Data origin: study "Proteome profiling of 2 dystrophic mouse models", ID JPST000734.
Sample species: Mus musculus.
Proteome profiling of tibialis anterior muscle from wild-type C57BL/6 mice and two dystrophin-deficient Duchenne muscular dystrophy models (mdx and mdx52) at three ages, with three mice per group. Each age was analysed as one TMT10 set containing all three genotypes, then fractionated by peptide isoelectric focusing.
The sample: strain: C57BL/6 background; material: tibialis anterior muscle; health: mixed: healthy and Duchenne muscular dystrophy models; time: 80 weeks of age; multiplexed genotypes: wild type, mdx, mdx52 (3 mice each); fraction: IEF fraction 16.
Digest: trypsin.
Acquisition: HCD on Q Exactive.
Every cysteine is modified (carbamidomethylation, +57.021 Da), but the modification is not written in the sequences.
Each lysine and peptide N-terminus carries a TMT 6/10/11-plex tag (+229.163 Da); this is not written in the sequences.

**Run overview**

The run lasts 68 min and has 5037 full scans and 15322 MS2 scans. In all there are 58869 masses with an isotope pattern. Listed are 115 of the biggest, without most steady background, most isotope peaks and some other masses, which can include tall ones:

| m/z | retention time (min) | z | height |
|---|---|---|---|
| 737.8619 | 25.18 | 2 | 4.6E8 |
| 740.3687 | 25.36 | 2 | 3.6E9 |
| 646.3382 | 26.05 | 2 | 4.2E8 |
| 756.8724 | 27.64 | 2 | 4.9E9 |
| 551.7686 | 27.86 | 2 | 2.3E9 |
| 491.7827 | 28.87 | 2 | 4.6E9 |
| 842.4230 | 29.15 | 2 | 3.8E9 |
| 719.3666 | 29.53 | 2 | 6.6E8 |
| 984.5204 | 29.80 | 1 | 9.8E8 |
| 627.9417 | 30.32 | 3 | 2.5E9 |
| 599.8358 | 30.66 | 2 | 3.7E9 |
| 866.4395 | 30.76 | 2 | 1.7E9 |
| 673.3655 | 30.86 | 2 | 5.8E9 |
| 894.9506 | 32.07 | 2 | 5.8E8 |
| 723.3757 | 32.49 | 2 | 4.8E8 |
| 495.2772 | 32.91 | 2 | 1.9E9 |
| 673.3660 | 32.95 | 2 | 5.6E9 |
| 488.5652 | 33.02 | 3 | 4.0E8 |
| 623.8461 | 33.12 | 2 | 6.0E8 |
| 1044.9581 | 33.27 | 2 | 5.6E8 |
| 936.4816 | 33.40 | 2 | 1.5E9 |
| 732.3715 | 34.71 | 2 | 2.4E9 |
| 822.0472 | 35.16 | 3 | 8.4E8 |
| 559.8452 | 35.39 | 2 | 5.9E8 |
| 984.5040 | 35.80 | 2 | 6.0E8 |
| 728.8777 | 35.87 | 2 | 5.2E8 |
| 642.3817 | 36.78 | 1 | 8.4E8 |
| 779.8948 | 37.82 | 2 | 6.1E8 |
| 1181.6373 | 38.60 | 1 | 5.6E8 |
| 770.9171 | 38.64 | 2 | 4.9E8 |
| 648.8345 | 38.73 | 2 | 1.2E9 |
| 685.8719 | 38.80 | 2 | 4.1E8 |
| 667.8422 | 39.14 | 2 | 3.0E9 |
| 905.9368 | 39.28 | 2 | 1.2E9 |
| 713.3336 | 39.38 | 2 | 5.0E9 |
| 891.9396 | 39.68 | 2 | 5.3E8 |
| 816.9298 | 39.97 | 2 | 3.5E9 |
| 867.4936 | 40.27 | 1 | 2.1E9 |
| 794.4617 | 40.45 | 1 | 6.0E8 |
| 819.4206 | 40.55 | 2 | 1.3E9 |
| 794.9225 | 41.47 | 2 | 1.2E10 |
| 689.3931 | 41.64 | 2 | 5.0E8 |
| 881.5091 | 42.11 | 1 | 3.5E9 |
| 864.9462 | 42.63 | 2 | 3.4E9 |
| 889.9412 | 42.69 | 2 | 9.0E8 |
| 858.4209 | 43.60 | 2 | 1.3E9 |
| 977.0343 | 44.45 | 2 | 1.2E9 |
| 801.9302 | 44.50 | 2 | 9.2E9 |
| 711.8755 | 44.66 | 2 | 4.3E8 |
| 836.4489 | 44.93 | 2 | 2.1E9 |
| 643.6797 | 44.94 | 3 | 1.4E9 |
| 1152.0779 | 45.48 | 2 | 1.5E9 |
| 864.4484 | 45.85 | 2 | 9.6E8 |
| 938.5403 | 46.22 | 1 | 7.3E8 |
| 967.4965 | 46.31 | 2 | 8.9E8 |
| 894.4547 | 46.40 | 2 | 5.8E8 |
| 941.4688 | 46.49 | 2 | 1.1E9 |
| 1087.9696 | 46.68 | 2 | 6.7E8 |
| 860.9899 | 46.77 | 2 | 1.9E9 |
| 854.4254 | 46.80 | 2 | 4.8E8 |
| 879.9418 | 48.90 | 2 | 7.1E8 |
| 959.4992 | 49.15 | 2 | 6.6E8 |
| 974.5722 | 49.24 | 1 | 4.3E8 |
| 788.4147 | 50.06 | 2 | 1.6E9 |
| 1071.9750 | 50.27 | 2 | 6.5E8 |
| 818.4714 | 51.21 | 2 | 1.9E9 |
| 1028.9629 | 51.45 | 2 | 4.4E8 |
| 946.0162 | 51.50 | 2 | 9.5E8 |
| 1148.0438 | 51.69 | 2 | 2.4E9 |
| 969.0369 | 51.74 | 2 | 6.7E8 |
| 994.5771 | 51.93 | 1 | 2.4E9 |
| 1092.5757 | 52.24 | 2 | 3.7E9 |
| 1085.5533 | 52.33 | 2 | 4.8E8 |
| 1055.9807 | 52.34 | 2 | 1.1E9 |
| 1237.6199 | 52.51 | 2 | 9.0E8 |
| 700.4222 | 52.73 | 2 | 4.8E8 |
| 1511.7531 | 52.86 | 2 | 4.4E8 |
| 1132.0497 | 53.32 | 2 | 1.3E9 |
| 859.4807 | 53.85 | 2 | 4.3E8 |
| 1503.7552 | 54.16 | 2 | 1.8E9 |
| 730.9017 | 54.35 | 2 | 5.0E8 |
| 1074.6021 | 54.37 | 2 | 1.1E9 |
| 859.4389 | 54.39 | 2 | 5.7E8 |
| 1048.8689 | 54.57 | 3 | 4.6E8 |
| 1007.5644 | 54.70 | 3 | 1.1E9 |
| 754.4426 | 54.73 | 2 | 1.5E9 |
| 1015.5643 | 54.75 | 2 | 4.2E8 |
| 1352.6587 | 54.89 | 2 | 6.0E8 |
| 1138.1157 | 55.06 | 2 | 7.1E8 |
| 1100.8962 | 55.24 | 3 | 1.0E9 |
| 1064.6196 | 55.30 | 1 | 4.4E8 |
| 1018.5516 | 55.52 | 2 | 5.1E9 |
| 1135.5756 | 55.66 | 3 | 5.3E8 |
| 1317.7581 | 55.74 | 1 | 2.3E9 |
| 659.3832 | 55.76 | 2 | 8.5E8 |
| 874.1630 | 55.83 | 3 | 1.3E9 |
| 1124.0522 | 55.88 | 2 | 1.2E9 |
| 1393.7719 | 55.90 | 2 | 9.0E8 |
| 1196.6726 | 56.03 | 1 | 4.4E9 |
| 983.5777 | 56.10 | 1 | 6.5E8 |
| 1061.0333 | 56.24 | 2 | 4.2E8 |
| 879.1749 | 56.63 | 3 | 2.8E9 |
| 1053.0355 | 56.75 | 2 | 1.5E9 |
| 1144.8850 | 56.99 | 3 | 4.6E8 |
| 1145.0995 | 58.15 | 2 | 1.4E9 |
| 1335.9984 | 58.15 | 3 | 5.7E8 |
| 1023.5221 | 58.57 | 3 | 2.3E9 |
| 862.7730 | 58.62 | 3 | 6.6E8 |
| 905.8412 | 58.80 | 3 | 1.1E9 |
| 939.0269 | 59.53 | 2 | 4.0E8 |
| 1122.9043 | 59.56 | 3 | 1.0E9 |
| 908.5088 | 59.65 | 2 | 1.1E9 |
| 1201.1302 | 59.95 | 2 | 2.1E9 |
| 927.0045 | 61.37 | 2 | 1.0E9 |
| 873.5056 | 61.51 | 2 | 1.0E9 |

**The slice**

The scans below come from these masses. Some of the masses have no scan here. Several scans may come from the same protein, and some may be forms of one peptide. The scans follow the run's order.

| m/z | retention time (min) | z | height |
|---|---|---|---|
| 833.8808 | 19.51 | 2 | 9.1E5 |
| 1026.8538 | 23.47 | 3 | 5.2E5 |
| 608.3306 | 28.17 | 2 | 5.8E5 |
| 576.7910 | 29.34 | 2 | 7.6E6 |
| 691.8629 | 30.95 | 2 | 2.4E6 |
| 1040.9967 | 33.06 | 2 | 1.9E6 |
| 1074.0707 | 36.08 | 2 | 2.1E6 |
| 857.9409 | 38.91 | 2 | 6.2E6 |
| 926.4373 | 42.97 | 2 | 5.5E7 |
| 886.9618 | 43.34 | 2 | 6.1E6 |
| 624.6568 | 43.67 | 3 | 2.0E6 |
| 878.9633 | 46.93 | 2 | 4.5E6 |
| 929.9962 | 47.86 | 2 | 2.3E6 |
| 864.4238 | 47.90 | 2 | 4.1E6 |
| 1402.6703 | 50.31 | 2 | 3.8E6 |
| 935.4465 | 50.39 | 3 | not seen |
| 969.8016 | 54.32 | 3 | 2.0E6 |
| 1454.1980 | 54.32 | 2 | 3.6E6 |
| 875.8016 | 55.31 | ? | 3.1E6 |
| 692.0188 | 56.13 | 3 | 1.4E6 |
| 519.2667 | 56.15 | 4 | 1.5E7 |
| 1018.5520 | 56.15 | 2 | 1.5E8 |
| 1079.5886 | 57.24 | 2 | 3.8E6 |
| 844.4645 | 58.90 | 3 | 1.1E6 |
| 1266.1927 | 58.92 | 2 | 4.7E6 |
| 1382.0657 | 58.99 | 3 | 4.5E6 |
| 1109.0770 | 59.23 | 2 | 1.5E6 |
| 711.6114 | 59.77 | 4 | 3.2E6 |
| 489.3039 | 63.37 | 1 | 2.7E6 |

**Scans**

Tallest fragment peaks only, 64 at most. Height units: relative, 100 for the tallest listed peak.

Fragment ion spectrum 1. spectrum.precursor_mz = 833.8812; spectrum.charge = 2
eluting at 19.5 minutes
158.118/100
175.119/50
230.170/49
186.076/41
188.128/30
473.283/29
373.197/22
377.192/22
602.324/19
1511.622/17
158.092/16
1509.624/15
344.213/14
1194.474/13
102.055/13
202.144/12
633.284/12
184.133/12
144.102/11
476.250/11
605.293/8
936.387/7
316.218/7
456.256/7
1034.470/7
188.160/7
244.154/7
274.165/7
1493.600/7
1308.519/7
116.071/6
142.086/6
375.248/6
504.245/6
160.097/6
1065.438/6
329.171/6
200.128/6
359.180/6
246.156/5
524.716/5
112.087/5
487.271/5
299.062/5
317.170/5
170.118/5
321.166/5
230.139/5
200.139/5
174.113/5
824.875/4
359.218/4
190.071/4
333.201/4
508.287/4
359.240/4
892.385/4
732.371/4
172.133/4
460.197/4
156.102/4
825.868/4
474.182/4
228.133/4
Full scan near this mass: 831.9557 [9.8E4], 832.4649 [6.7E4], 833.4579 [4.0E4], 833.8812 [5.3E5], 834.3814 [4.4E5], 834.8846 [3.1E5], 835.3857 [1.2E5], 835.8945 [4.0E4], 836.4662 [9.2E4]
Proposed sequence: NCESDTEENIAR
Match confidence: 99%
Also possible: none in contention
Protein: Death-associated protein kinase 2 (Dapk2, Q8VDF3)
Identified fragments: 102.055 (immonium E), 112.087 (immonium R-NH3), 158.092 (y1-NH3), 175.119 (y1), 230.170 (tag ion), 246.156 (y2), 316.218 (a1), 344.213 (b1), 359.240 (y3), 456.256 (y4-NH3), 473.283 (y4), 474.182 (int TEEN), 476.250 (a2), 504.245 (b2), 602.324 (y5), 605.293 (a3), 633.284 (b3), 824.875 (precursor-H2O++), 936.387 (b6), 1034.470 (y9), 1065.438 (b7), 1194.474 (b8), 1308.519 (b9)

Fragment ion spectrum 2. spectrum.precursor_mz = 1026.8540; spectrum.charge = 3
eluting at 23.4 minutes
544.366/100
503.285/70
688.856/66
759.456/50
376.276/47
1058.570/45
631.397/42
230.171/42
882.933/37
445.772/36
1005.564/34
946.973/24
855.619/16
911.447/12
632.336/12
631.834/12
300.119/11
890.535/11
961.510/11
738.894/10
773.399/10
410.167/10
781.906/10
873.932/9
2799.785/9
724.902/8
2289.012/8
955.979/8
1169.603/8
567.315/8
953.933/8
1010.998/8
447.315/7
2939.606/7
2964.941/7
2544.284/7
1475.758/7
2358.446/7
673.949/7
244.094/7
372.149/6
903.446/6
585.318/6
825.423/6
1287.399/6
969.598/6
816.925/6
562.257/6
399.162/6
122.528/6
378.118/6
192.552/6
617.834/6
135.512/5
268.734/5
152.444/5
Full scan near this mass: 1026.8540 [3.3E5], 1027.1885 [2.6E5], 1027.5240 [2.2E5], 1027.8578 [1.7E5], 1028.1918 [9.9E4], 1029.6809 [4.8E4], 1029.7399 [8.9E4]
Proposed sequence: SKTDDQENVSSDGAQPSDGASPAK
Match confidence: 99%
Also possible: none in contention
Protein: Nuclear prelamin A recognition factor (Narf, Q9CYQ7)
Identified fragments: 230.171 (tag ion), 244.094 (int DQ), 300.119 (int PSD), 372.149 (int QEN), 376.276 (y1), 445.772 (b4++), 447.315 (y2), 503.285 (b5++), 544.366 (y3), 567.315 (b6++), 631.397 (y4), 631.834 (b7++), 632.336 (b7++ isotope), 688.856 (b8++), 759.456 (y6), 773.399 (b10-NH3++), 781.906 (b10++), 825.423 (b11++), 873.932 (b12-H2O++), 882.933 (b12++), 890.535 (b4), 911.447 (b13++), 946.973 (b14++), 961.510 (y8), 1005.564 (b5), 1010.998 (b15++), 1058.570 (y9), 1169.603 (y10-NH3)

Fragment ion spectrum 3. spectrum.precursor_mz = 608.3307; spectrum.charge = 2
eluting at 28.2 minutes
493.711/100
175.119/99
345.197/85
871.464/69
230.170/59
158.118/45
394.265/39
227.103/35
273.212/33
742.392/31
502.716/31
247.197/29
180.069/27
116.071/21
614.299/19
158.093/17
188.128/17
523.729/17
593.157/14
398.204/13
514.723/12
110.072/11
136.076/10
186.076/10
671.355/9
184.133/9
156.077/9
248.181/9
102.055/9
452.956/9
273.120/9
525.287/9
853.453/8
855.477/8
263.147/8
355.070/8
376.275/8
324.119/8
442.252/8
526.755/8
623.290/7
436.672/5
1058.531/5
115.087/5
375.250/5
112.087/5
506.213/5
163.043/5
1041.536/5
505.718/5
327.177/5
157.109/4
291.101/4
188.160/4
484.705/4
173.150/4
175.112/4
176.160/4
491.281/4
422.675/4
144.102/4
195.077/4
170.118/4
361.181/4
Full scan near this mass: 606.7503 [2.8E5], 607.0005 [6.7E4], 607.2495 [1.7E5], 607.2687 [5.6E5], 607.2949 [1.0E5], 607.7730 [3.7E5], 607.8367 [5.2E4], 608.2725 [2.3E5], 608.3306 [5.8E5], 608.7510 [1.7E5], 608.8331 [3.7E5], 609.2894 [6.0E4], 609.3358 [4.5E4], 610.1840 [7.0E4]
Proposed sequence: DPTQAIADR
Match confidence: 99%
Also possible: none in contention
Protein: Retinoblastoma-like protein 2 (Rbl2, Q64700)
Identified fragments: 112.087 (immonium R-NH3), 157.109 (y1-H2O), 158.093 (y1-NH3), 175.119 (y1), 230.170 (tag ion), 273.120 (y2-NH3), 345.197 (b1), 361.181 (y3), 398.204 (int PTQA), 442.252 (b2), 525.287 (b3-H2O), 671.355 (b4), 742.392 (b5), 853.453 (y8-H2O), 855.477 (b6), 871.464 (y8), 1041.536 (b8)

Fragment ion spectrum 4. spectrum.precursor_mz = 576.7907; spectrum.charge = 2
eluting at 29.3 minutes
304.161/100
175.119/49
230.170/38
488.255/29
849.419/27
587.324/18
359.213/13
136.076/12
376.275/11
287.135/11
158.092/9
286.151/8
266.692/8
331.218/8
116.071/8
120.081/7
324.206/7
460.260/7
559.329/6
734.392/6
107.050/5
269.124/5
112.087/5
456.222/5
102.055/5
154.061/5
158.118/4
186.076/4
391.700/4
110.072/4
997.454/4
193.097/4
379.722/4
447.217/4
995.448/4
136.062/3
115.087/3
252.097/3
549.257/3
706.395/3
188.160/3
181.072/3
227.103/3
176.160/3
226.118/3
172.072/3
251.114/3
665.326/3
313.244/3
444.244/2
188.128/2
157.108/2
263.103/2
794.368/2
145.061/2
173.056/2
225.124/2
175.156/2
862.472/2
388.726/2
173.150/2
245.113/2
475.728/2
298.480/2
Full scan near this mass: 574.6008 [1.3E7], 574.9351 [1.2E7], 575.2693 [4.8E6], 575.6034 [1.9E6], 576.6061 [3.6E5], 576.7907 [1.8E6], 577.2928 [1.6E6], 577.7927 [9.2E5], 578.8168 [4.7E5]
Proposed sequence: EEVFDER
Match confidence: 99%
Also possible: none in contention
Protein: Vinculin (Vcl, Q64727)
Identified fragments: 102.055 (immonium E), 112.087 (immonium R-NH3), 120.081 (immonium F), 157.108 (y1-H2O), 158.092 (y1-NH3), 175.119 (y1), 230.170 (tag ion), 263.103 (int FD), 286.151 (y2-H2O), 287.135 (y2-NH3), 304.161 (y2), 331.218 (a1), 359.213 (b1), 460.260 (a2), 488.255 (b2), 559.329 (a3), 587.324 (b3), 665.326 (y5), 706.395 (a4), 734.392 (b4), 794.368 (y6), 849.419 (b5)

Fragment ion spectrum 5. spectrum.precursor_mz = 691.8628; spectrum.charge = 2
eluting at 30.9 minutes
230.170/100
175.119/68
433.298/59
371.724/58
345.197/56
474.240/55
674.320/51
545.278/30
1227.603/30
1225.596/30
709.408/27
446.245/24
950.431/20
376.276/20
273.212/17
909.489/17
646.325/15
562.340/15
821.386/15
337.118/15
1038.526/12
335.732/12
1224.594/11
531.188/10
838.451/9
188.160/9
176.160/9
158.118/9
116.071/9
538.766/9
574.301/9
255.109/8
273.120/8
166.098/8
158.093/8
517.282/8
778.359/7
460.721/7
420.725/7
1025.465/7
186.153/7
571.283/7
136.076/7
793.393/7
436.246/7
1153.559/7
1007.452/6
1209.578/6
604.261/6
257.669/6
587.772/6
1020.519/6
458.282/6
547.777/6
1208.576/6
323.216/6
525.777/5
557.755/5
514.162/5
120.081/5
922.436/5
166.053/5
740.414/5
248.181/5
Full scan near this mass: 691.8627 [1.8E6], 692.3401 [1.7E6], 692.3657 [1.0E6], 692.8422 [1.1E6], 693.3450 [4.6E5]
Proposed sequence: DEAEFEGK
Match confidence: 99%
Also possible: none in contention
Protein: Queuosine 5'-phosphate N-glycosylase/hydrolase (QNG1, G3X8U3)
Identified fragments: 120.081 (immonium F), 230.170 (tag ion), 345.197 (b1), 376.276 (y1), 433.298 (y2), 446.245 (a2), 474.240 (b2), 517.282 (a3), 545.278 (b3), 562.340 (y3), 646.325 (a4), 674.320 (b4), 709.408 (y4), 793.393 (a5), 821.386 (b5), 838.451 (y5), 909.489 (y6), 922.436 (a6), 950.431 (b6), 1007.452 (b7), 1020.519 (y7-H2O), 1038.526 (y7)

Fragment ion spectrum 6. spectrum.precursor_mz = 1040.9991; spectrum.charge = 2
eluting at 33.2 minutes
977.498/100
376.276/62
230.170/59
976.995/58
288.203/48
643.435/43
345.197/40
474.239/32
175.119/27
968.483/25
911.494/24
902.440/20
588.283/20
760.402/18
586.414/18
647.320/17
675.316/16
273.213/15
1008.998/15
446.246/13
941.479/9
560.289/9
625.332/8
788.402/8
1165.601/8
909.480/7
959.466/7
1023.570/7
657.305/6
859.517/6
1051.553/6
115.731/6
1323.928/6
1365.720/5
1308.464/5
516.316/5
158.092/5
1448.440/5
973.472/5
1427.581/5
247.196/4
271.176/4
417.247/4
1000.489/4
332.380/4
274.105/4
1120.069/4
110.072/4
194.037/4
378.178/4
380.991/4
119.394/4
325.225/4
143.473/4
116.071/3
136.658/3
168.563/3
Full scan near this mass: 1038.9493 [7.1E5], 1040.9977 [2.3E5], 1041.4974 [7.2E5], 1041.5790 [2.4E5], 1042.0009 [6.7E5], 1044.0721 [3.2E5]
Proposed sequence: DENSINGM[Oxidation]PNM[Oxidation]TVELR
Match confidence: 99%
Also possible: none in contention
Protein: Glycogen debranching enzyme (Agl, F8VPN4)
Identified fragments: 158.092 (y1-NH3), 175.119 (y1), 230.170 (tag ion), 271.176 (y2-NH3), 288.203 (y2), 345.197 (b1), 417.247 (y3), 446.246 (a2), 474.239 (b2), 516.316 (y4), 560.289 (a3), 588.283 (b3), 647.320 (a4), 657.305 (b4-H2O), 675.316 (b4), 760.402 (a5), 788.402 (b5), 902.440 (b6), 911.494 (y8-CH4SO), 959.466 (b7), 1008.998 (precursor-CH4SO++)

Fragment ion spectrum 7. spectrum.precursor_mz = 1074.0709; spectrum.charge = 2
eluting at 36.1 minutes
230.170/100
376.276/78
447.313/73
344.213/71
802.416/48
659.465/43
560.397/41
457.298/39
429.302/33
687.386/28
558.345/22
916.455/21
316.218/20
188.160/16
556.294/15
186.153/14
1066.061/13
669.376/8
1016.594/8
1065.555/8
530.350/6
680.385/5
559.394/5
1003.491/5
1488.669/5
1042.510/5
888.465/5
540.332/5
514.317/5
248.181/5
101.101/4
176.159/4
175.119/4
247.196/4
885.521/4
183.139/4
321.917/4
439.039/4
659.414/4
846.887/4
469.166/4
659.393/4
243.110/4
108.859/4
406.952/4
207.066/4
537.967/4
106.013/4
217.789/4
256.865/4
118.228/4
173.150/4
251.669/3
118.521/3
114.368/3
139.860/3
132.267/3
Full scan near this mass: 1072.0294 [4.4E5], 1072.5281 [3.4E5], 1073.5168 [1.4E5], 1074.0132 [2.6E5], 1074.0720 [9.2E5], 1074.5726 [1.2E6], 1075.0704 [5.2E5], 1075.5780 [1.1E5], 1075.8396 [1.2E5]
Proposed sequence: NLTEDNSQNQDVIAK
Match confidence: 99%
Also possible: none in contention
Protein: Ataxin-10 (Atxn10, P28658)
Identified fragments: 230.170 (tag ion), 243.110 (int QN), 316.218 (a1), 344.213 (b1), 376.276 (y1), 429.302 (a2), 447.313 (y2), 457.298 (b2), 530.350 (a3), 540.332 (b3-H2O), 558.345 (b3), 560.397 (y3), 659.393 (a4), 659.465 (y4), 669.376 (b4-H2O), 687.386 (b4), 802.416 (b5), 885.521 (y6-NH3), 888.465 (a6), 916.455 (b6), 1003.491 (b7), 1016.594 (y7), 1065.555 (precursor-NH3++), 1066.061 (precursor-NH3++ isotope), 1488.669 (b11)

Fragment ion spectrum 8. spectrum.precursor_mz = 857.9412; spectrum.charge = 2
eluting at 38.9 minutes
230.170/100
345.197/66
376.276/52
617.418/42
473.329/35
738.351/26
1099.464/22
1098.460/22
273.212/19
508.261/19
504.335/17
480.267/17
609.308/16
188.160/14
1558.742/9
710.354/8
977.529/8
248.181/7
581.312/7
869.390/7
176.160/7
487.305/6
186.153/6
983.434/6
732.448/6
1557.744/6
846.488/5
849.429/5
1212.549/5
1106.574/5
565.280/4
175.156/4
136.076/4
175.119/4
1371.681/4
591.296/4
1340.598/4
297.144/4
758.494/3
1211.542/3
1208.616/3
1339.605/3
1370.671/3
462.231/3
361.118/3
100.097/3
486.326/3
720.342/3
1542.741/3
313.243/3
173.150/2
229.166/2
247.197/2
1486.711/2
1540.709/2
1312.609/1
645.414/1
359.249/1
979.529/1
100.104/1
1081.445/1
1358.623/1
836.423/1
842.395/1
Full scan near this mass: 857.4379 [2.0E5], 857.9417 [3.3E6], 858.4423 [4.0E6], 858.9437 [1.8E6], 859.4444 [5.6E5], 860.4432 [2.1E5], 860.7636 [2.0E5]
Proposed sequence: DYTEMNDLQK
Match confidence: 99%
Also possible: none in contention
Protein: Glutathione peroxidase 1 (Gpx1, P11352)
Identified fragments: 136.076 (immonium Y), 230.170 (tag ion), 345.197 (b1), 359.249 (y1-NH3), 361.118 (int MND), 376.276 (y1), 480.267 (a2), 486.326 (y2-H2O), 487.305 (y2-NH3), 504.335 (y2), 508.261 (b2), 581.312 (a3), 591.296 (b3-H2O), 609.308 (b3), 617.418 (y3), 710.354 (a4), 720.342 (b4-H2O), 732.448 (y4), 738.351 (b4), 846.488 (y5), 849.429 (precursor-NH3++), 869.390 (b5), 977.529 (y6), 983.434 (b6), 1098.460 (b7), 1099.464 (b7 isotope), 1106.574 (y7), 1211.542 (b8), 1212.549 (b8 isotope), 1339.605 (b9), 1340.598 (b9 isotope), 1370.671 (y9), 1371.681 (y9 isotope)

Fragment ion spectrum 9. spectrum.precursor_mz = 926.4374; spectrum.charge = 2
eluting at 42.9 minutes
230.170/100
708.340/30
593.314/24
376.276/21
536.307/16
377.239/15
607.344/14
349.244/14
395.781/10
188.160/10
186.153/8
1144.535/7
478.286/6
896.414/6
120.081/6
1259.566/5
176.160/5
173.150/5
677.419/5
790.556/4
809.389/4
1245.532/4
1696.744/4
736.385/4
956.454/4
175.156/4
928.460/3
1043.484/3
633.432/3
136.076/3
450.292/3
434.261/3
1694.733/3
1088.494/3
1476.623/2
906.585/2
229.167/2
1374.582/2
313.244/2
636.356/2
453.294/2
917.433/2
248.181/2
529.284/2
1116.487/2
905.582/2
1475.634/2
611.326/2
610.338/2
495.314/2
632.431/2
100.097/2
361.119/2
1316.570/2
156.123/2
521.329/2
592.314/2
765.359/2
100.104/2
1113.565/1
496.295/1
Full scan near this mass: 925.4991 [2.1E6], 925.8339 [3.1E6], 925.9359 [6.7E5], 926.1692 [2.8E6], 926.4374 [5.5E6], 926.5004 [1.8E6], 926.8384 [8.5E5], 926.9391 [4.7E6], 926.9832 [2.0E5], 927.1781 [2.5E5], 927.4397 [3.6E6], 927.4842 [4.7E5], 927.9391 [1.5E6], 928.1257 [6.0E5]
Proposed sequence: FTDDTFCEACK
Match confidence: 99%
Also possible: none in contention
Protein: Ras-related protein Rab-12 (Rab12, P35283)
Identified fragments: 120.081 (immonium F), 230.170 (tag ion), 349.244 (a1), 361.119 (int CEA), 376.276 (y1), 377.239 (b1), 450.292 (a2), 478.286 (b2), 536.307 (y2), 593.314 (b3), 607.344 (y3), 708.340 (b4), 736.385 (y4), 809.389 (b5), 896.414 (y5), 917.433 (precursor-H2O++), 928.460 (a6), 956.454 (b6), 1043.484 (y6), 1088.494 (a7), 1116.487 (b7), 1144.535 (y7), 1245.532 (b8), 1259.566 (y8), 1316.570 (b9), 1374.582 (y9), 1475.634 (y10)

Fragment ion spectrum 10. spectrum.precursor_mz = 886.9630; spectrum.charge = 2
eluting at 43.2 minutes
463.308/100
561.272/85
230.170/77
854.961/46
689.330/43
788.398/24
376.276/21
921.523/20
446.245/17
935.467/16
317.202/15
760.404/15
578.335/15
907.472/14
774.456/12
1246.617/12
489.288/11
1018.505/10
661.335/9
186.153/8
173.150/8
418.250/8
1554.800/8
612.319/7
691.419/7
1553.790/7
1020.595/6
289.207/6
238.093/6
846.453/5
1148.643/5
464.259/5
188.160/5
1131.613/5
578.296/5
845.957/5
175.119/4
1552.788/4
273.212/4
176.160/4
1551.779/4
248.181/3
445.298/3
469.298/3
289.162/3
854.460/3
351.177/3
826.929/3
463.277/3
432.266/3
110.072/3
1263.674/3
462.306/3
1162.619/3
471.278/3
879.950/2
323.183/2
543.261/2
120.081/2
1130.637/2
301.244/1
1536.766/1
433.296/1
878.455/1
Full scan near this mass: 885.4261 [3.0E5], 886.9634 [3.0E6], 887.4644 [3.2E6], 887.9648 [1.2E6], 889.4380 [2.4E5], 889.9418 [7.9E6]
Proposed sequence: SEDQVFM[Oxidation]IDSK
Match confidence: 99%
Also possible: none in contention
Protein: Semaphorin-3C (Sema3c, Q62181)
Identified fragments: 120.081 (immonium F), 230.170 (tag ion), 289.207 (a1), 317.202 (b1), 376.276 (y1), 418.250 (a2), 445.298 (y2-H2O), 446.245 (b2), 463.308 (y2), 543.261 (b3-H2O), 561.272 (b3), 578.335 (y3), 661.335 (a4), 689.330 (b4), 691.419 (y4), 760.404 (a5), 774.456 (y5-CH4SO), 788.398 (b5), 854.961 (precursor-CH4SO++), 878.455 (precursor-NH3++), 907.472 (a6), 921.523 (y6-CH4SO), 935.467 (b6), 1018.505 (b7-CH4SO), 1020.595 (y7-CH4SO), 1246.617 (b9-CH4SO), 1263.674 (y9-CH4SO)

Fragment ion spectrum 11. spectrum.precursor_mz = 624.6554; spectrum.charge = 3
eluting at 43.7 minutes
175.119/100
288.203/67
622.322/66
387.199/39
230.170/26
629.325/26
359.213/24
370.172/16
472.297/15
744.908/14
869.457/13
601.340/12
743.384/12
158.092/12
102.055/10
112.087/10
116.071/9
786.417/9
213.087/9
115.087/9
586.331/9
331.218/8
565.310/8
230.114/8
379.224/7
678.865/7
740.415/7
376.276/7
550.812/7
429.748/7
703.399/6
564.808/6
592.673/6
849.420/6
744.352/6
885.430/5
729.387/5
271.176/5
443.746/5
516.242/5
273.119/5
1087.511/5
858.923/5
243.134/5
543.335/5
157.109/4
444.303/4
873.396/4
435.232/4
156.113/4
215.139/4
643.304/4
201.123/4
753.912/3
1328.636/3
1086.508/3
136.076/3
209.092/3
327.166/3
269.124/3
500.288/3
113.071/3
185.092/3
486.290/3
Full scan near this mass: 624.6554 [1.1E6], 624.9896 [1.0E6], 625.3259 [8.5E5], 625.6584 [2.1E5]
Proposed sequence: ELERELEDIEPDR
Match confidence: 99%
Also possible: none in contention
Protein: Leiomodin-2 (Lmod2, Q3UHZ5)
Identified fragments: 102.055 (immonium E), 112.087 (immonium R-NH3), 157.109 (y1-H2O), 158.092 (y1-NH3), 175.119 (y1), 185.092 (int PD-CO), 213.087 (int PD), 215.139 (int LE-CO), 230.170 (tag ion), 243.134 (int LE), 273.119 (y2-NH3), 331.218 (a1), 359.213 (b1), 370.172 (y3-NH3), 379.224 (b4++), 387.199 (y3), 435.232 (b5-NH3++), 443.746 (b5++), 444.303 (a2), 472.297 (b2), 500.288 (b6++), 516.242 (y4), 564.808 (b7++), 565.310 (b7++ isotope), 601.340 (b3), 622.322 (b8++), 629.325 (y5), 678.865 (b9++), 740.415 (b4-NH3), 743.384 (b10++), 744.352 (y6), 849.420 (b12++), 869.457 (b5-NH3), 873.396 (y7)

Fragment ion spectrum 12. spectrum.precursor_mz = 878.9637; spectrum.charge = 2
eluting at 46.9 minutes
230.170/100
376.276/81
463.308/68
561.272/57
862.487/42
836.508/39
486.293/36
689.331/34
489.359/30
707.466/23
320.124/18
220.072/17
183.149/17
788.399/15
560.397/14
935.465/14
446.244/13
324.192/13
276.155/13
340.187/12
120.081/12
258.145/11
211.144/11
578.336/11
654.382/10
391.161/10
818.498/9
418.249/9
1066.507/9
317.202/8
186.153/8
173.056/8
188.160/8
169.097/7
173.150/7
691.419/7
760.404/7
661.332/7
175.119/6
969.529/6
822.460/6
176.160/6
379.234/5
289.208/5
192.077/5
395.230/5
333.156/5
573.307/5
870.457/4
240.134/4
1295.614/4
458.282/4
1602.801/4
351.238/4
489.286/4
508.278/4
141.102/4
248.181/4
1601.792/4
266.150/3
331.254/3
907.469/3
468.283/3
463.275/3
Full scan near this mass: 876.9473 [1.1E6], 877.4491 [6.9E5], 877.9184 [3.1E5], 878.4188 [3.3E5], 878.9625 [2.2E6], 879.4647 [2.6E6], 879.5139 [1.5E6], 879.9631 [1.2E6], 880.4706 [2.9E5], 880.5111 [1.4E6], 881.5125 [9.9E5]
Relative to scan 10, the neutral mass is about 16.00 Da lighter. Recurring here: scan 10's b3, b4, b5, b6, y1, y2, y3 and y4.
Proposed sequence: SEDQVFMIDSK
Match confidence: 99%
Also possible: none in contention
Protein: Semaphorin-3C (Sema3c, Q62181)
Identified fragments: 120.081 (immonium F), 230.170 (tag ion), 289.208 (a1), 317.202 (b1), 376.276 (y1), 418.249 (a2), 446.244 (b2), 463.308 (y2), 561.272 (b3), 578.336 (y3), 661.332 (a4), 689.331 (b4), 691.419 (y4), 760.404 (a5), 788.399 (b5), 822.460 (y5), 870.457 (precursor-NH3++), 907.469 (a6), 935.465 (b6), 969.529 (y6), 1066.507 (b7)

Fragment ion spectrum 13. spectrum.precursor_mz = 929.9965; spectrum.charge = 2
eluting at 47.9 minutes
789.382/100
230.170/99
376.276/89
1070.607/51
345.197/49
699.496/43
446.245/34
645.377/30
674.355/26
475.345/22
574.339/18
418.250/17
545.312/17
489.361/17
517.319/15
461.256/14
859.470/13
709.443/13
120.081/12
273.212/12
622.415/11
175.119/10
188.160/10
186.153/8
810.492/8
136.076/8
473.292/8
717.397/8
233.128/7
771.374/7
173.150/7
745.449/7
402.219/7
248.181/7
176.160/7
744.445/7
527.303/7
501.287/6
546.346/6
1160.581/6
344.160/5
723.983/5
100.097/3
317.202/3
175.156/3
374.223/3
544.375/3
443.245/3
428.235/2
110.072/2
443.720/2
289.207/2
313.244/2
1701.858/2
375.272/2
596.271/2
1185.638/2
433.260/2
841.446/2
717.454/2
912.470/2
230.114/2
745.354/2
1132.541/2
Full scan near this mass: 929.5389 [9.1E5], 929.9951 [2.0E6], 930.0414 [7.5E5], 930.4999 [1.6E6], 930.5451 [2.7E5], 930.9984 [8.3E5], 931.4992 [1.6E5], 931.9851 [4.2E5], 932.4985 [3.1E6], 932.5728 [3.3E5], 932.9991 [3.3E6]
Proposed sequence: DTVEDPYTSFVK
Match confidence: 99%
Also possible: none in contention
Protein: Cofilin-2 (Cfl2, P45591)
Identified fragments: 120.081 (immonium F), 136.076 (immonium Y), 230.170 (tag ion), 317.202 (a1), 345.197 (b1), 376.276 (y1), 418.250 (a2), 428.235 (b2-H2O), 446.245 (b2), 475.345 (y2), 517.319 (a3), 527.303 (b3-H2O), 545.312 (b3), 596.271 (int PYTSF), 622.415 (y3), 674.355 (b4), 709.443 (y4), 771.374 (b5-H2O), 789.382 (b5), 810.492 (y5), 1070.607 (y7), 1132.541 (b8-H2O), 1185.638 (y8)

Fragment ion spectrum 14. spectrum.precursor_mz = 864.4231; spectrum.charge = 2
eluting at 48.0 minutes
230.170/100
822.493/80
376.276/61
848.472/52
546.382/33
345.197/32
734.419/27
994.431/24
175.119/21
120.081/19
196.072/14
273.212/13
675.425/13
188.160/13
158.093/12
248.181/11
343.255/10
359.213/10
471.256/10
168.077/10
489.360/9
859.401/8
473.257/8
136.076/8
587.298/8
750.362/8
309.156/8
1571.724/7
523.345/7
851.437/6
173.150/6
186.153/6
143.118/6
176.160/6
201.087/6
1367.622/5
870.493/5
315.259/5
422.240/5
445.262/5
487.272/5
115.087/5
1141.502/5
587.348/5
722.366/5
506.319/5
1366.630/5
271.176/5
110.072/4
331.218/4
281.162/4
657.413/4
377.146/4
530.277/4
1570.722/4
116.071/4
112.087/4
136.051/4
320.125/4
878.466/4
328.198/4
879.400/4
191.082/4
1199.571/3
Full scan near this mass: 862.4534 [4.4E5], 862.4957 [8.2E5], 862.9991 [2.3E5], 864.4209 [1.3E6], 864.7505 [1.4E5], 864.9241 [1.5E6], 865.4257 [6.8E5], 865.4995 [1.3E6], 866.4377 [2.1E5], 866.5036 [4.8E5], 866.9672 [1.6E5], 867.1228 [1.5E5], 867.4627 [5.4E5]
Proposed sequence: DQGGYEDFVE[Methyl]GLR
Match confidence: 90%
Also possible: none in contention
Protein: Myosin light chain 1/3, skeletal muscle isoform (Myl1, P05977)
Identified fragments: 112.087 (immonium R-NH3), 120.081 (immonium F), 136.076 (immonium Y), 158.093 (y1-NH3), 175.119 (y1), 230.170 (tag ion), 271.176 (y2-NH3), 328.198 (y3-NH3), 345.197 (b1), 445.262 (a2), 471.256 (y4-NH3), 473.257 (b2), 530.277 (b3), 587.298 (b4), 587.348 (y5), 722.366 (a5), 734.419 (y6), 750.362 (b5), 879.400 (b6), 994.431 (b7), 1141.502 (b8), 1366.630 (y12-NH3), 1367.622 (y12-NH3 isotope)

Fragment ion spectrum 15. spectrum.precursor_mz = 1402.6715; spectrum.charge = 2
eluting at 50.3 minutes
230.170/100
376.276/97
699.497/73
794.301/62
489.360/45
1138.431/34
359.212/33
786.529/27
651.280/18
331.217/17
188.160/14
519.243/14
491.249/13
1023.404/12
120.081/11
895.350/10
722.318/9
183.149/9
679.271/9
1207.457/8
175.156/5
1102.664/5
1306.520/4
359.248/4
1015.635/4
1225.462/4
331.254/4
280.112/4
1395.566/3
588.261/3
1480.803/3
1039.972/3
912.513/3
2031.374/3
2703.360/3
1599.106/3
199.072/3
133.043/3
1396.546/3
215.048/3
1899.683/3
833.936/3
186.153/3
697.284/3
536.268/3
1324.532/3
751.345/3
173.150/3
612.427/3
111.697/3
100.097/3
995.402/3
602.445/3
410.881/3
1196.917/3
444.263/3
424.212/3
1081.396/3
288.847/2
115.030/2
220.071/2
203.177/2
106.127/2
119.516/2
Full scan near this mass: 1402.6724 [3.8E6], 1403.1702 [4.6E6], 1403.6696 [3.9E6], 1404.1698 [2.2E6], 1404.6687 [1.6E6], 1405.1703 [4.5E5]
Proposed sequence: ECCDTQDSVACFSTQSPLLK
Match confidence: 99%
Also possible: none in contention
Protein: Vitamin D-binding protein (Gc, P21614)
Identified fragments: 120.081 (immonium F), 133.043 (immonium C(cam)), 230.170 (tag ion), 331.217 (a1), 359.212 (b1), 359.248 (y1-NH3), 376.276 (y1), 489.360 (y2), 491.249 (a2), 519.243 (b2), 602.445 (y3), 651.280 (a3), 679.271 (b3), 699.497 (y4), 786.529 (y5), 794.301 (b4), 895.350 (b5), 1015.635 (y7), 1023.404 (b6), 1102.664 (y8), 1138.431 (b7), 1207.457 (b8-H2O), 1225.462 (b8), 1306.520 (b9-H2O), 1324.532 (b9), 1395.566 (b10), 1480.803 (y11)

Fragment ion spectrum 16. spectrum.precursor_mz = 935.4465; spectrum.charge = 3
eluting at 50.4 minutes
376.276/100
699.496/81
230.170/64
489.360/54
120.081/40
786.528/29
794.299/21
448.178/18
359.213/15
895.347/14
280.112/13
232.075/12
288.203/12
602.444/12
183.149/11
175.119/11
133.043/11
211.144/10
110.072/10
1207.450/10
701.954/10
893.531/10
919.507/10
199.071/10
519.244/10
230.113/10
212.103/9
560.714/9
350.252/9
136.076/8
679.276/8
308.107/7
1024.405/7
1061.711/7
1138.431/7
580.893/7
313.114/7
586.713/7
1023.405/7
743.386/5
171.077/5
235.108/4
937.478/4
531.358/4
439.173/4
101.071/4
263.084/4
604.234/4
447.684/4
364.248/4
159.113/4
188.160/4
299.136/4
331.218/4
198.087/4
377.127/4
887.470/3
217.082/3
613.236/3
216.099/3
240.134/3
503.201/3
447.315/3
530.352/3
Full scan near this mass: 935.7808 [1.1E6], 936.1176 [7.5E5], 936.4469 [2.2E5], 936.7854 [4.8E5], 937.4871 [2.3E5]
The same neutral mass as scan 15, at another charge and at about the same time. Shared peaks include scan 15's b5, b6, b7, y1, y2, y3, y4 and y5.
Proposed sequence: ECCDTQDSVACFSTQSPLLK
Match confidence: 99%
Also possible: none in contention
Protein: Vitamin D-binding protein (Gc, P21614)
Identified fragments: 101.071 (immonium Q), 120.081 (immonium F), 133.043 (immonium C(cam)), 183.149 (int PL-CO), 198.087 (int QS-H2O), 199.071 (int DT-H2O), 211.144 (int PL), 212.103 (int TQ-H2O), 216.099 (int QS), 217.082 (int DT), 230.113 (int TQ), 230.170 (tag ion), 232.075 (int AC), 235.108 (int FS), 280.112 (int CF-CO), 308.107 (int CF), 331.218 (a1), 350.252 (y4++), 359.213 (b1), 376.276 (y1), 489.360 (y2), 519.244 (b2), 602.444 (y3), 679.276 (b3), 699.496 (y4), 786.528 (y5), 794.299 (b4), 895.347 (b5), 1023.405 (b6), 1024.405 (b6 isotope), 1138.431 (b7), 1207.450 (b8-H2O)

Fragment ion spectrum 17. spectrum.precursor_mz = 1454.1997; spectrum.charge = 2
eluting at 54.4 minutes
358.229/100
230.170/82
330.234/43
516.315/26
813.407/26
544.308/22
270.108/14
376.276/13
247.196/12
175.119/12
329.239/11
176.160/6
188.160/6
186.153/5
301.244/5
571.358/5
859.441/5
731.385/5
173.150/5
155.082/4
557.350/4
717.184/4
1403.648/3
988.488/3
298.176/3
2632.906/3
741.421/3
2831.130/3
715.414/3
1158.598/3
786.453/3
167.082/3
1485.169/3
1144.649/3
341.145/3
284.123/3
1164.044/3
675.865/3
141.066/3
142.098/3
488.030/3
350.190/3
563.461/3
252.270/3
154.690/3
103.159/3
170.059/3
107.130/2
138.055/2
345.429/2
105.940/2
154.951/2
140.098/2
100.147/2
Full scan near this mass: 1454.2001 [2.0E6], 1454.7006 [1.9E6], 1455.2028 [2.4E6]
Proposed sequence: QWPGDAVEM[Oxidation]EM[Oxidation]ATVLEQCPSIVR
Match confidence: 90%
Also possible: none in contention
Protein: Tropomodulin-4 (Tmod4, Q9JLH8)
Identified fragments: 155.082 (int PG), 175.119 (y1), 230.170 (tag ion), 270.108 (int PGD), 298.176 (int PSI), 330.234 (a1), 341.145 (int PGDA), 358.229 (b1), 516.315 (a2), 544.308 (b2), 571.358 (y5), 731.385 (y6), 813.407 (b5), 859.441 (y7), 988.488 (y8)

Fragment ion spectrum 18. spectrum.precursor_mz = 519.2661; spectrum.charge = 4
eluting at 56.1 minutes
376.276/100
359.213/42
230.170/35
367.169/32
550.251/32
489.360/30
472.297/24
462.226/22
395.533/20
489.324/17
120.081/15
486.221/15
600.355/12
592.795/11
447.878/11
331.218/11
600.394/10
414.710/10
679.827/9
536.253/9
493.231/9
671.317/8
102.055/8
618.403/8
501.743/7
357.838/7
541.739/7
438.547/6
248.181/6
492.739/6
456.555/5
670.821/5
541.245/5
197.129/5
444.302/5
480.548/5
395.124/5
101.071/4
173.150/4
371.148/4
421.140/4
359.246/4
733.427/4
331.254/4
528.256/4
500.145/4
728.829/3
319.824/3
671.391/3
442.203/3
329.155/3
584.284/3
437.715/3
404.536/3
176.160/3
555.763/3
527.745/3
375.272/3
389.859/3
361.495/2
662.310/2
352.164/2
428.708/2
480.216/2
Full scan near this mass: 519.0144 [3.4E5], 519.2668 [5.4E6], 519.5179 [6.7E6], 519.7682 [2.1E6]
Proposed sequence: ELQAFENIEDEIK plus a calcium ion in place of two protons (+37.947 Da), site not determined
Match confidence: 90%
Also possible: none in contention
Protein: Calsequestrin-1 (Casq1, O09165)
Identified fragments: 101.071 (immonium Q), 102.055 (immonium E), 120.081 (immonium F), 230.170 (tag ion), 331.218 (a1), 359.213 (b1), 359.246 (y1-NH3), 376.276 (y1), 395.124 (int E[Cation:Ca]NI), 444.302 (a2), 472.297 (b2), 489.360 (y2), 500.145 (int AFE[Cation:Ca]N), 600.355 (b3), 600.394 (y3-H2O), 618.403 (y3), 671.391 (b4), 733.427 (y4)

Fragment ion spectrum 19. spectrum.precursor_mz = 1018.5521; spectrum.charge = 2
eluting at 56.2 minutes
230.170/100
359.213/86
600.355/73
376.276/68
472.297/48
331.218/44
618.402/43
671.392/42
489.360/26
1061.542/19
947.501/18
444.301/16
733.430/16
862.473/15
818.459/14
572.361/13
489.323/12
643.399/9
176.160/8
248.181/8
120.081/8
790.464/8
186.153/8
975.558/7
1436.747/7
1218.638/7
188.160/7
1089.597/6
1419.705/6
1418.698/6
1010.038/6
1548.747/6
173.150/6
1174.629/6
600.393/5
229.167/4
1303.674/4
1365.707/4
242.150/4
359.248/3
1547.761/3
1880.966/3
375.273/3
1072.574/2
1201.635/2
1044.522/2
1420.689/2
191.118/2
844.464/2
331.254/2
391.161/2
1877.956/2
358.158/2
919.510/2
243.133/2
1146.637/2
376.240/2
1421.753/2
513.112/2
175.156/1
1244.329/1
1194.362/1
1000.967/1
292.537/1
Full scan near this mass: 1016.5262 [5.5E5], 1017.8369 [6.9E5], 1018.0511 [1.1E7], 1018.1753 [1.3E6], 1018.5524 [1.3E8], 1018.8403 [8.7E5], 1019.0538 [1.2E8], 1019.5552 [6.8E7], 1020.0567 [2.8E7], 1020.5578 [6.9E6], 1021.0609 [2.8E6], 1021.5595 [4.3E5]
Compared with scan 18, this peptide measures about 37.95 Da lighter. The peaks in common include scan 18's b1, b2, b3, b4, y1, y2, y3 and y4.
Proposed sequence: ELQAFENIEDEIK
Match confidence: 99%
Also possible: none in contention
Protein: Calsequestrin-1 (Casq1, O09165)
Identified fragments: 120.081 (immonium F), 230.170 (tag ion), 242.150 (int LQ), 243.133 (int IE), 331.218 (a1), 358.158 (int IED), 359.213 (b1), 359.248 (y1-NH3), 376.276 (y1), 391.161 (int FEN), 444.301 (a2), 472.297 (b2), 489.360 (y2), 572.361 (a3), 600.355 (b3), 600.393 (y3-H2O), 618.402 (y3), 643.399 (a4), 671.392 (b4), 733.430 (y4), 790.464 (a5), 818.459 (b5), 844.464 (y5-H2O), 862.473 (y5), 919.510 (a6), 947.501 (b6), 975.558 (y6), 1010.038 (precursor-NH3++), 1044.522 (b7-NH3), 1061.542 (b7), 1072.574 (y7-NH3), 1089.597 (y7), 1146.637 (a8), 1174.629 (b8), 1218.638 (y8), 1303.674 (b9), 1365.707 (y9), 1418.698 (b10), 1419.705 (b10 isotope), 1436.747 (y10)

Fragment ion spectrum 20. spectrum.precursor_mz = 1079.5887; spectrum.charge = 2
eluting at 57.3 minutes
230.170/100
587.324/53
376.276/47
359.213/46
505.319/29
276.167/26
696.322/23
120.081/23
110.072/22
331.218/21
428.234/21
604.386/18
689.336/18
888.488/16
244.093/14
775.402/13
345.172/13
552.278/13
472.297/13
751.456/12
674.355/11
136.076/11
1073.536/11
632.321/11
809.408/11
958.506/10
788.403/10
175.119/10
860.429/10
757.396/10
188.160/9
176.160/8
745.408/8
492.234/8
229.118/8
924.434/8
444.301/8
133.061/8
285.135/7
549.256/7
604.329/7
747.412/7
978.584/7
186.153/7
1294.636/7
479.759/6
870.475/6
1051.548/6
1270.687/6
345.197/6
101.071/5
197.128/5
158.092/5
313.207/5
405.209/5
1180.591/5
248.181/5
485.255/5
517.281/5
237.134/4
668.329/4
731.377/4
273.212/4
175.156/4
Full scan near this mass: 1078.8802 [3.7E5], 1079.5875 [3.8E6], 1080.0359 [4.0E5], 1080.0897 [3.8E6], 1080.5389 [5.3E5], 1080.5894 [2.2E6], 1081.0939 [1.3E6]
Proposed sequence: EIDSTLYENLFVEK
Match confidence: 99%
Also possible: none in contention
Protein: Baculoviral IAP repeat-containing protein 2 (Birc2, Q62210)
Identified fragments: 120.081 (immonium F), 136.076 (immonium Y), 229.118 (int ID), 230.170 (tag ion), 244.093 (int EN), 331.218 (a1), 359.213 (b1), 376.276 (y1), 444.301 (a2), 472.297 (b2), 505.319 (y2), 587.324 (b3), 604.386 (y3), 674.355 (b4), 747.412 (a5), 751.456 (y4), 757.396 (b5-H2O), 775.402 (b5), 870.475 (b6-H2O), 888.488 (b6), 978.584 (y6), 1051.548 (b7), 1180.591 (b8), 1270.687 (y8), 1294.636 (b9)

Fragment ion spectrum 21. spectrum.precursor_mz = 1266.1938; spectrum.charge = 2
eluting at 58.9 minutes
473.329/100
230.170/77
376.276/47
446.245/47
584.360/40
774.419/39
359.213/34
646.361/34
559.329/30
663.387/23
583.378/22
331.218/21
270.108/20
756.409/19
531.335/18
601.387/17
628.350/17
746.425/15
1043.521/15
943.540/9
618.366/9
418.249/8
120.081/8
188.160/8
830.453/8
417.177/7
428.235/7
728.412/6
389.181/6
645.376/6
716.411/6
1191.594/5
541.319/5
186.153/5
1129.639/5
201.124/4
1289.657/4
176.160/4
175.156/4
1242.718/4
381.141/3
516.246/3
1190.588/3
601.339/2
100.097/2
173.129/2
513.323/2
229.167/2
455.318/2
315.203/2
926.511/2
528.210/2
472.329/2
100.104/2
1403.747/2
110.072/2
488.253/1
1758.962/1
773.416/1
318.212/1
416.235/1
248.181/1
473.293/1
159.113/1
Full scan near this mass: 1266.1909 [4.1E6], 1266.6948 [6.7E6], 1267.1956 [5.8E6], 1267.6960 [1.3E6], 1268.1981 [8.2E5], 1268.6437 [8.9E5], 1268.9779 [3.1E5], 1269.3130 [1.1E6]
Proposed sequence: ESLSQPGDFVLSVLNDQPK
Match confidence: 99%
Also possible: none in contention
Protein: Tyrosine-protein phosphatase non-receptor type 6 (Ptpn6, P29351)
Identified fragments: 120.081 (immonium F), 173.129 (int SL-CO), 201.124 (int SL), 230.170 (tag ion), 270.108 (int PGD), 331.218 (a1), 359.213 (b1), 376.276 (y1), 417.177 (int PGDF), 418.249 (a2), 428.235 (b2-H2O), 446.245 (b2), 455.318 (y2-H2O), 473.329 (y2), 516.246 (int PGDFV), 531.335 (a3), 541.319 (b3-H2O), 559.329 (b3), 583.378 (y3-H2O), 584.360 (y3-NH3), 601.387 (y3), 618.366 (a4), 628.350 (b4-H2O), 646.361 (b4), 716.411 (y4), 746.425 (a5), 756.409 (b5-H2O), 774.419 (b5), 830.453 (y5), 926.511 (y6-NH3), 943.540 (y6), 1043.521 (b8), 1129.639 (y8), 1190.588 (b9), 1242.718 (y9), 1289.657 (b10)

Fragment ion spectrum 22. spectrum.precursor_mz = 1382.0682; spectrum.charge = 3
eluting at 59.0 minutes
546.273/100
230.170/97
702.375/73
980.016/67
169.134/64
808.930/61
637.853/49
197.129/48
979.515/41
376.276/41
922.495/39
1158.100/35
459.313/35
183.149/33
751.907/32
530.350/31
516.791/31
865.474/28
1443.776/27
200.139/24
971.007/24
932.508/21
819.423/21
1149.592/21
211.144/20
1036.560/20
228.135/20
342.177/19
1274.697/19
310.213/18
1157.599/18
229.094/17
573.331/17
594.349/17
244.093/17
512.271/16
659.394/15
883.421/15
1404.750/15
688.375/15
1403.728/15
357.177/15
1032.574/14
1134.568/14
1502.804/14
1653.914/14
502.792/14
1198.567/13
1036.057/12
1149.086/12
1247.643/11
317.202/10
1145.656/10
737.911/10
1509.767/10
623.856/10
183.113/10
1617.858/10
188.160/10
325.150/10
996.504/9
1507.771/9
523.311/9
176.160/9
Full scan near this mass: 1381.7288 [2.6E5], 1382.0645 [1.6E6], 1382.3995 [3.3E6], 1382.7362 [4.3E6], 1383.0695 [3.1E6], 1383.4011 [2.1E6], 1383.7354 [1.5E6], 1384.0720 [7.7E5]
Proposed sequence: SNDKELEEVNLNNIQDIPIPVLSDLCEAM[Oxidation]K
Match confidence: 99%
Also possible: none in contention
Protein: Tropomodulin-4 (Tmod4, Q9JLH8)
Identified fragments: 169.134 (int PV-CO), 183.149 (int IP-CO), 197.129 (int PV), 200.139 (int NL-CO), 211.144 (int IP), 228.135 (int NL), 229.094 (int NN), 230.170 (tag ion), 244.093 (int QD), 310.213 (int IPV), 317.202 (b1), 342.177 (int NLN), 357.177 (int IQD), 376.276 (y1), 459.313 (y2-CH4SO), 512.271 (int PVLSD), 516.791 (b5++), 523.311 (y2), 530.350 (y3-CH4SO), 546.273 (b3), 573.331 (b6++), 594.349 (y3), 637.853 (b7++), 659.394 (y4-CH4SO), 702.375 (b8++), 751.907 (b9++), 808.930 (b10++), 819.423 (y5-CH4SO), 865.474 (b11++), 883.421 (y5), 922.495 (b12++), 932.508 (y6-CH4SO), 971.007 (b13-NH3++), 979.515 (b13++), 980.016 (b13++ isotope), 996.504 (y6), 1032.574 (b5), 1036.057 (b14++), 1036.560 (b14++ isotope), 1134.568 (y8-CH4SO), 1145.656 (b6), 1149.086 (b16-NH3++), 1149.592 (b16-NH3++ isotope), 1157.599 (b16++), 1158.100 (b16++ isotope), 1198.567 (y8), 1247.643 (y9-CH4SO), 1274.697 (b7), 1443.776 (y11-CH4SO), 1502.804 (b9), 1507.771 (y11), 1653.914 (y13-CH4SO)

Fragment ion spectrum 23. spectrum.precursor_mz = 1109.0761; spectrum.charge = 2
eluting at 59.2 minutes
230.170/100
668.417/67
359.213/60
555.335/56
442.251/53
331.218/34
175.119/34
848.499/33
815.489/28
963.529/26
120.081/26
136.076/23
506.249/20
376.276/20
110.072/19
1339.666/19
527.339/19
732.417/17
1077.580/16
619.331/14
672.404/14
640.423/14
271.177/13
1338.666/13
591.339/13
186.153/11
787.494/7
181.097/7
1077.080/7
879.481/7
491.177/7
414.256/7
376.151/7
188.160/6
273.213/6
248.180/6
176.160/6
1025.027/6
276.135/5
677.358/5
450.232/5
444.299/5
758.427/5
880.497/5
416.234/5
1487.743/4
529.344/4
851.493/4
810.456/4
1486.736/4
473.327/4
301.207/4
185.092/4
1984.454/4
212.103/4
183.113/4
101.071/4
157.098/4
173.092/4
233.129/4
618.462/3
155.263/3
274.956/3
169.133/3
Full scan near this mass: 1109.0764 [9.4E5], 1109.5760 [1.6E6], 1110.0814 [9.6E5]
Proposed sequence: EM[Oxidation]LLFPYDDFQTAILR
Match confidence: 85%
Also possible: none in contention
Protein: Dedicator of cytokinesis protein 9 (Dock9, Q8BIK4)
Identified fragments: 101.071 (immonium Q), 120.081 (immonium F), 136.076 (immonium Y), 175.119 (y1), 230.170 (tag ion), 271.177 (y2-NH3), 331.218 (a1), 359.213 (b1), 376.151 (int PYD), 442.251 (b2-CH4SO), 491.177 (int PYDD), 506.249 (b2), 555.335 (b3-CH4SO), 591.339 (a3), 619.331 (b3), 668.417 (b4-CH4SO), 732.417 (b4), 815.489 (b5-CH4SO), 848.499 (y7), 851.493 (a5), 879.481 (b5), 963.529 (y8), 1077.080 (precursor-CH4SO++), 1077.580 (precursor-CH4SO++ isotope), 1338.666 (y11), 1339.666 (y11 isotope)

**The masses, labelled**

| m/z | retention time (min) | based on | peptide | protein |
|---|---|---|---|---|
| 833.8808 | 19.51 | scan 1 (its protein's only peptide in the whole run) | NCESDTEENIAR | Dapk2 (rests on one peptide) |
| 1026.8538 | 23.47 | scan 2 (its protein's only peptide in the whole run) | SKTDDQENVSSDGAQPSDGASPAK | Narf (rests on one peptide) |
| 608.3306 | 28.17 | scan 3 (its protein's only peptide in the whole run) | DPTQAIADR | Rbl2 (rests on one peptide) |
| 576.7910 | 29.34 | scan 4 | EEVFDER | Vcl |
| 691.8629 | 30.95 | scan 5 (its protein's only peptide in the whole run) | DEAEFEGK | QNG1 (rests on one peptide) |
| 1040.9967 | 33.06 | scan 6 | DENSINGM[Oxidation]PNM[Oxidation]TVELR | Agl |
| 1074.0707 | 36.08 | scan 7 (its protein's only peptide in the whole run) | NLTEDNSQNQDVIAK | Atxn10 (rests on one peptide) |
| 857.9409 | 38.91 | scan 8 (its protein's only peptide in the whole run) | DYTEMNDLQK | Gpx1 (rests on one peptide) |
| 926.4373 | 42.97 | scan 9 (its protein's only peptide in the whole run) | FTDDTFCEACK | Rab12 (rests on one peptide) |
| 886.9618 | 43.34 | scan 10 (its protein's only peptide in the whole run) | SEDQVFM[Oxidation]IDSK | Sema3c (rests on one peptide) |
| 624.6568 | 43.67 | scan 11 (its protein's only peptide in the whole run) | ELERELEDIEPDR | Lmod2 (rests on one peptide) |
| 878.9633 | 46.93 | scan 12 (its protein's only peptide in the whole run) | SEDQVFMIDSK | Sema3c (rests on one peptide) |
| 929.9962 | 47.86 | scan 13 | DTVEDPYTSFVK | Cfl2 |
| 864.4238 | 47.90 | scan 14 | DQGGYEDFVE[Methyl]GLR | Myl1 |
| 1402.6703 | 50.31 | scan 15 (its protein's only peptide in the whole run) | ECCDTQDSVACFSTQSPLLK | Gc (rests on one peptide) |
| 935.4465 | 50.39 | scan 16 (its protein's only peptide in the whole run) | ECCDTQDSVACFSTQSPLLK | Gc (rests on one peptide) |
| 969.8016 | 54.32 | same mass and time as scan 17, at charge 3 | QWPGDAVEM[Oxidation]EM[Oxidation]ATVLEQCPSIVR | Tmod4 |
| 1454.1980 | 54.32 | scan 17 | QWPGDAVEM[Oxidation]EM[Oxidation]ATVLEQCPSIVR | Tmod4 |
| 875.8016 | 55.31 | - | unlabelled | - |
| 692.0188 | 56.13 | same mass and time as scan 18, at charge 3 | ELQAFENIEDEIK with a calcium ion in place of two protons (+37.947 Da); the site is not settled | Casq1 |
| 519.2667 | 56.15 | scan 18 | ELQAFENIEDEIK with a calcium ion in place of two protons (+37.947 Da) (unlocalised) | Casq1 |
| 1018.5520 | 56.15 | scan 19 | ELQAFENIEDEIK | Casq1 |
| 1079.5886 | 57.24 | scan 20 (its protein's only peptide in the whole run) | EIDSTLYENLFVEK | Birc2 (rests on one peptide) |
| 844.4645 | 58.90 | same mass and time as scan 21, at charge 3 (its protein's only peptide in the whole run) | ESLSQPGDFVLSVLNDQPK | Ptpn6 (rests on one peptide) |
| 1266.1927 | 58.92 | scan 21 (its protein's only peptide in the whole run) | ESLSQPGDFVLSVLNDQPK | Ptpn6 (rests on one peptide) |
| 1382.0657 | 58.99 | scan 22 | SNDKELEEVNLNNIQDIPIPVLSDLCEAM[Oxidation]K | Tmod4 |
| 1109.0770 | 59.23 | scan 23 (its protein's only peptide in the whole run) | EM[Oxidation]LLFPYDDFQTAILR | Dock9 (rests on one peptide) |
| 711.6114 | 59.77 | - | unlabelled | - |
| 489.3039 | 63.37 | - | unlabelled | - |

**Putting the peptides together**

- Scans 17 and 22: 2 peptides of Tropomodulin-4 (Tmod4, Q9JLH8). These scans cover residues 192-221 and 292-314 of its 345 residues.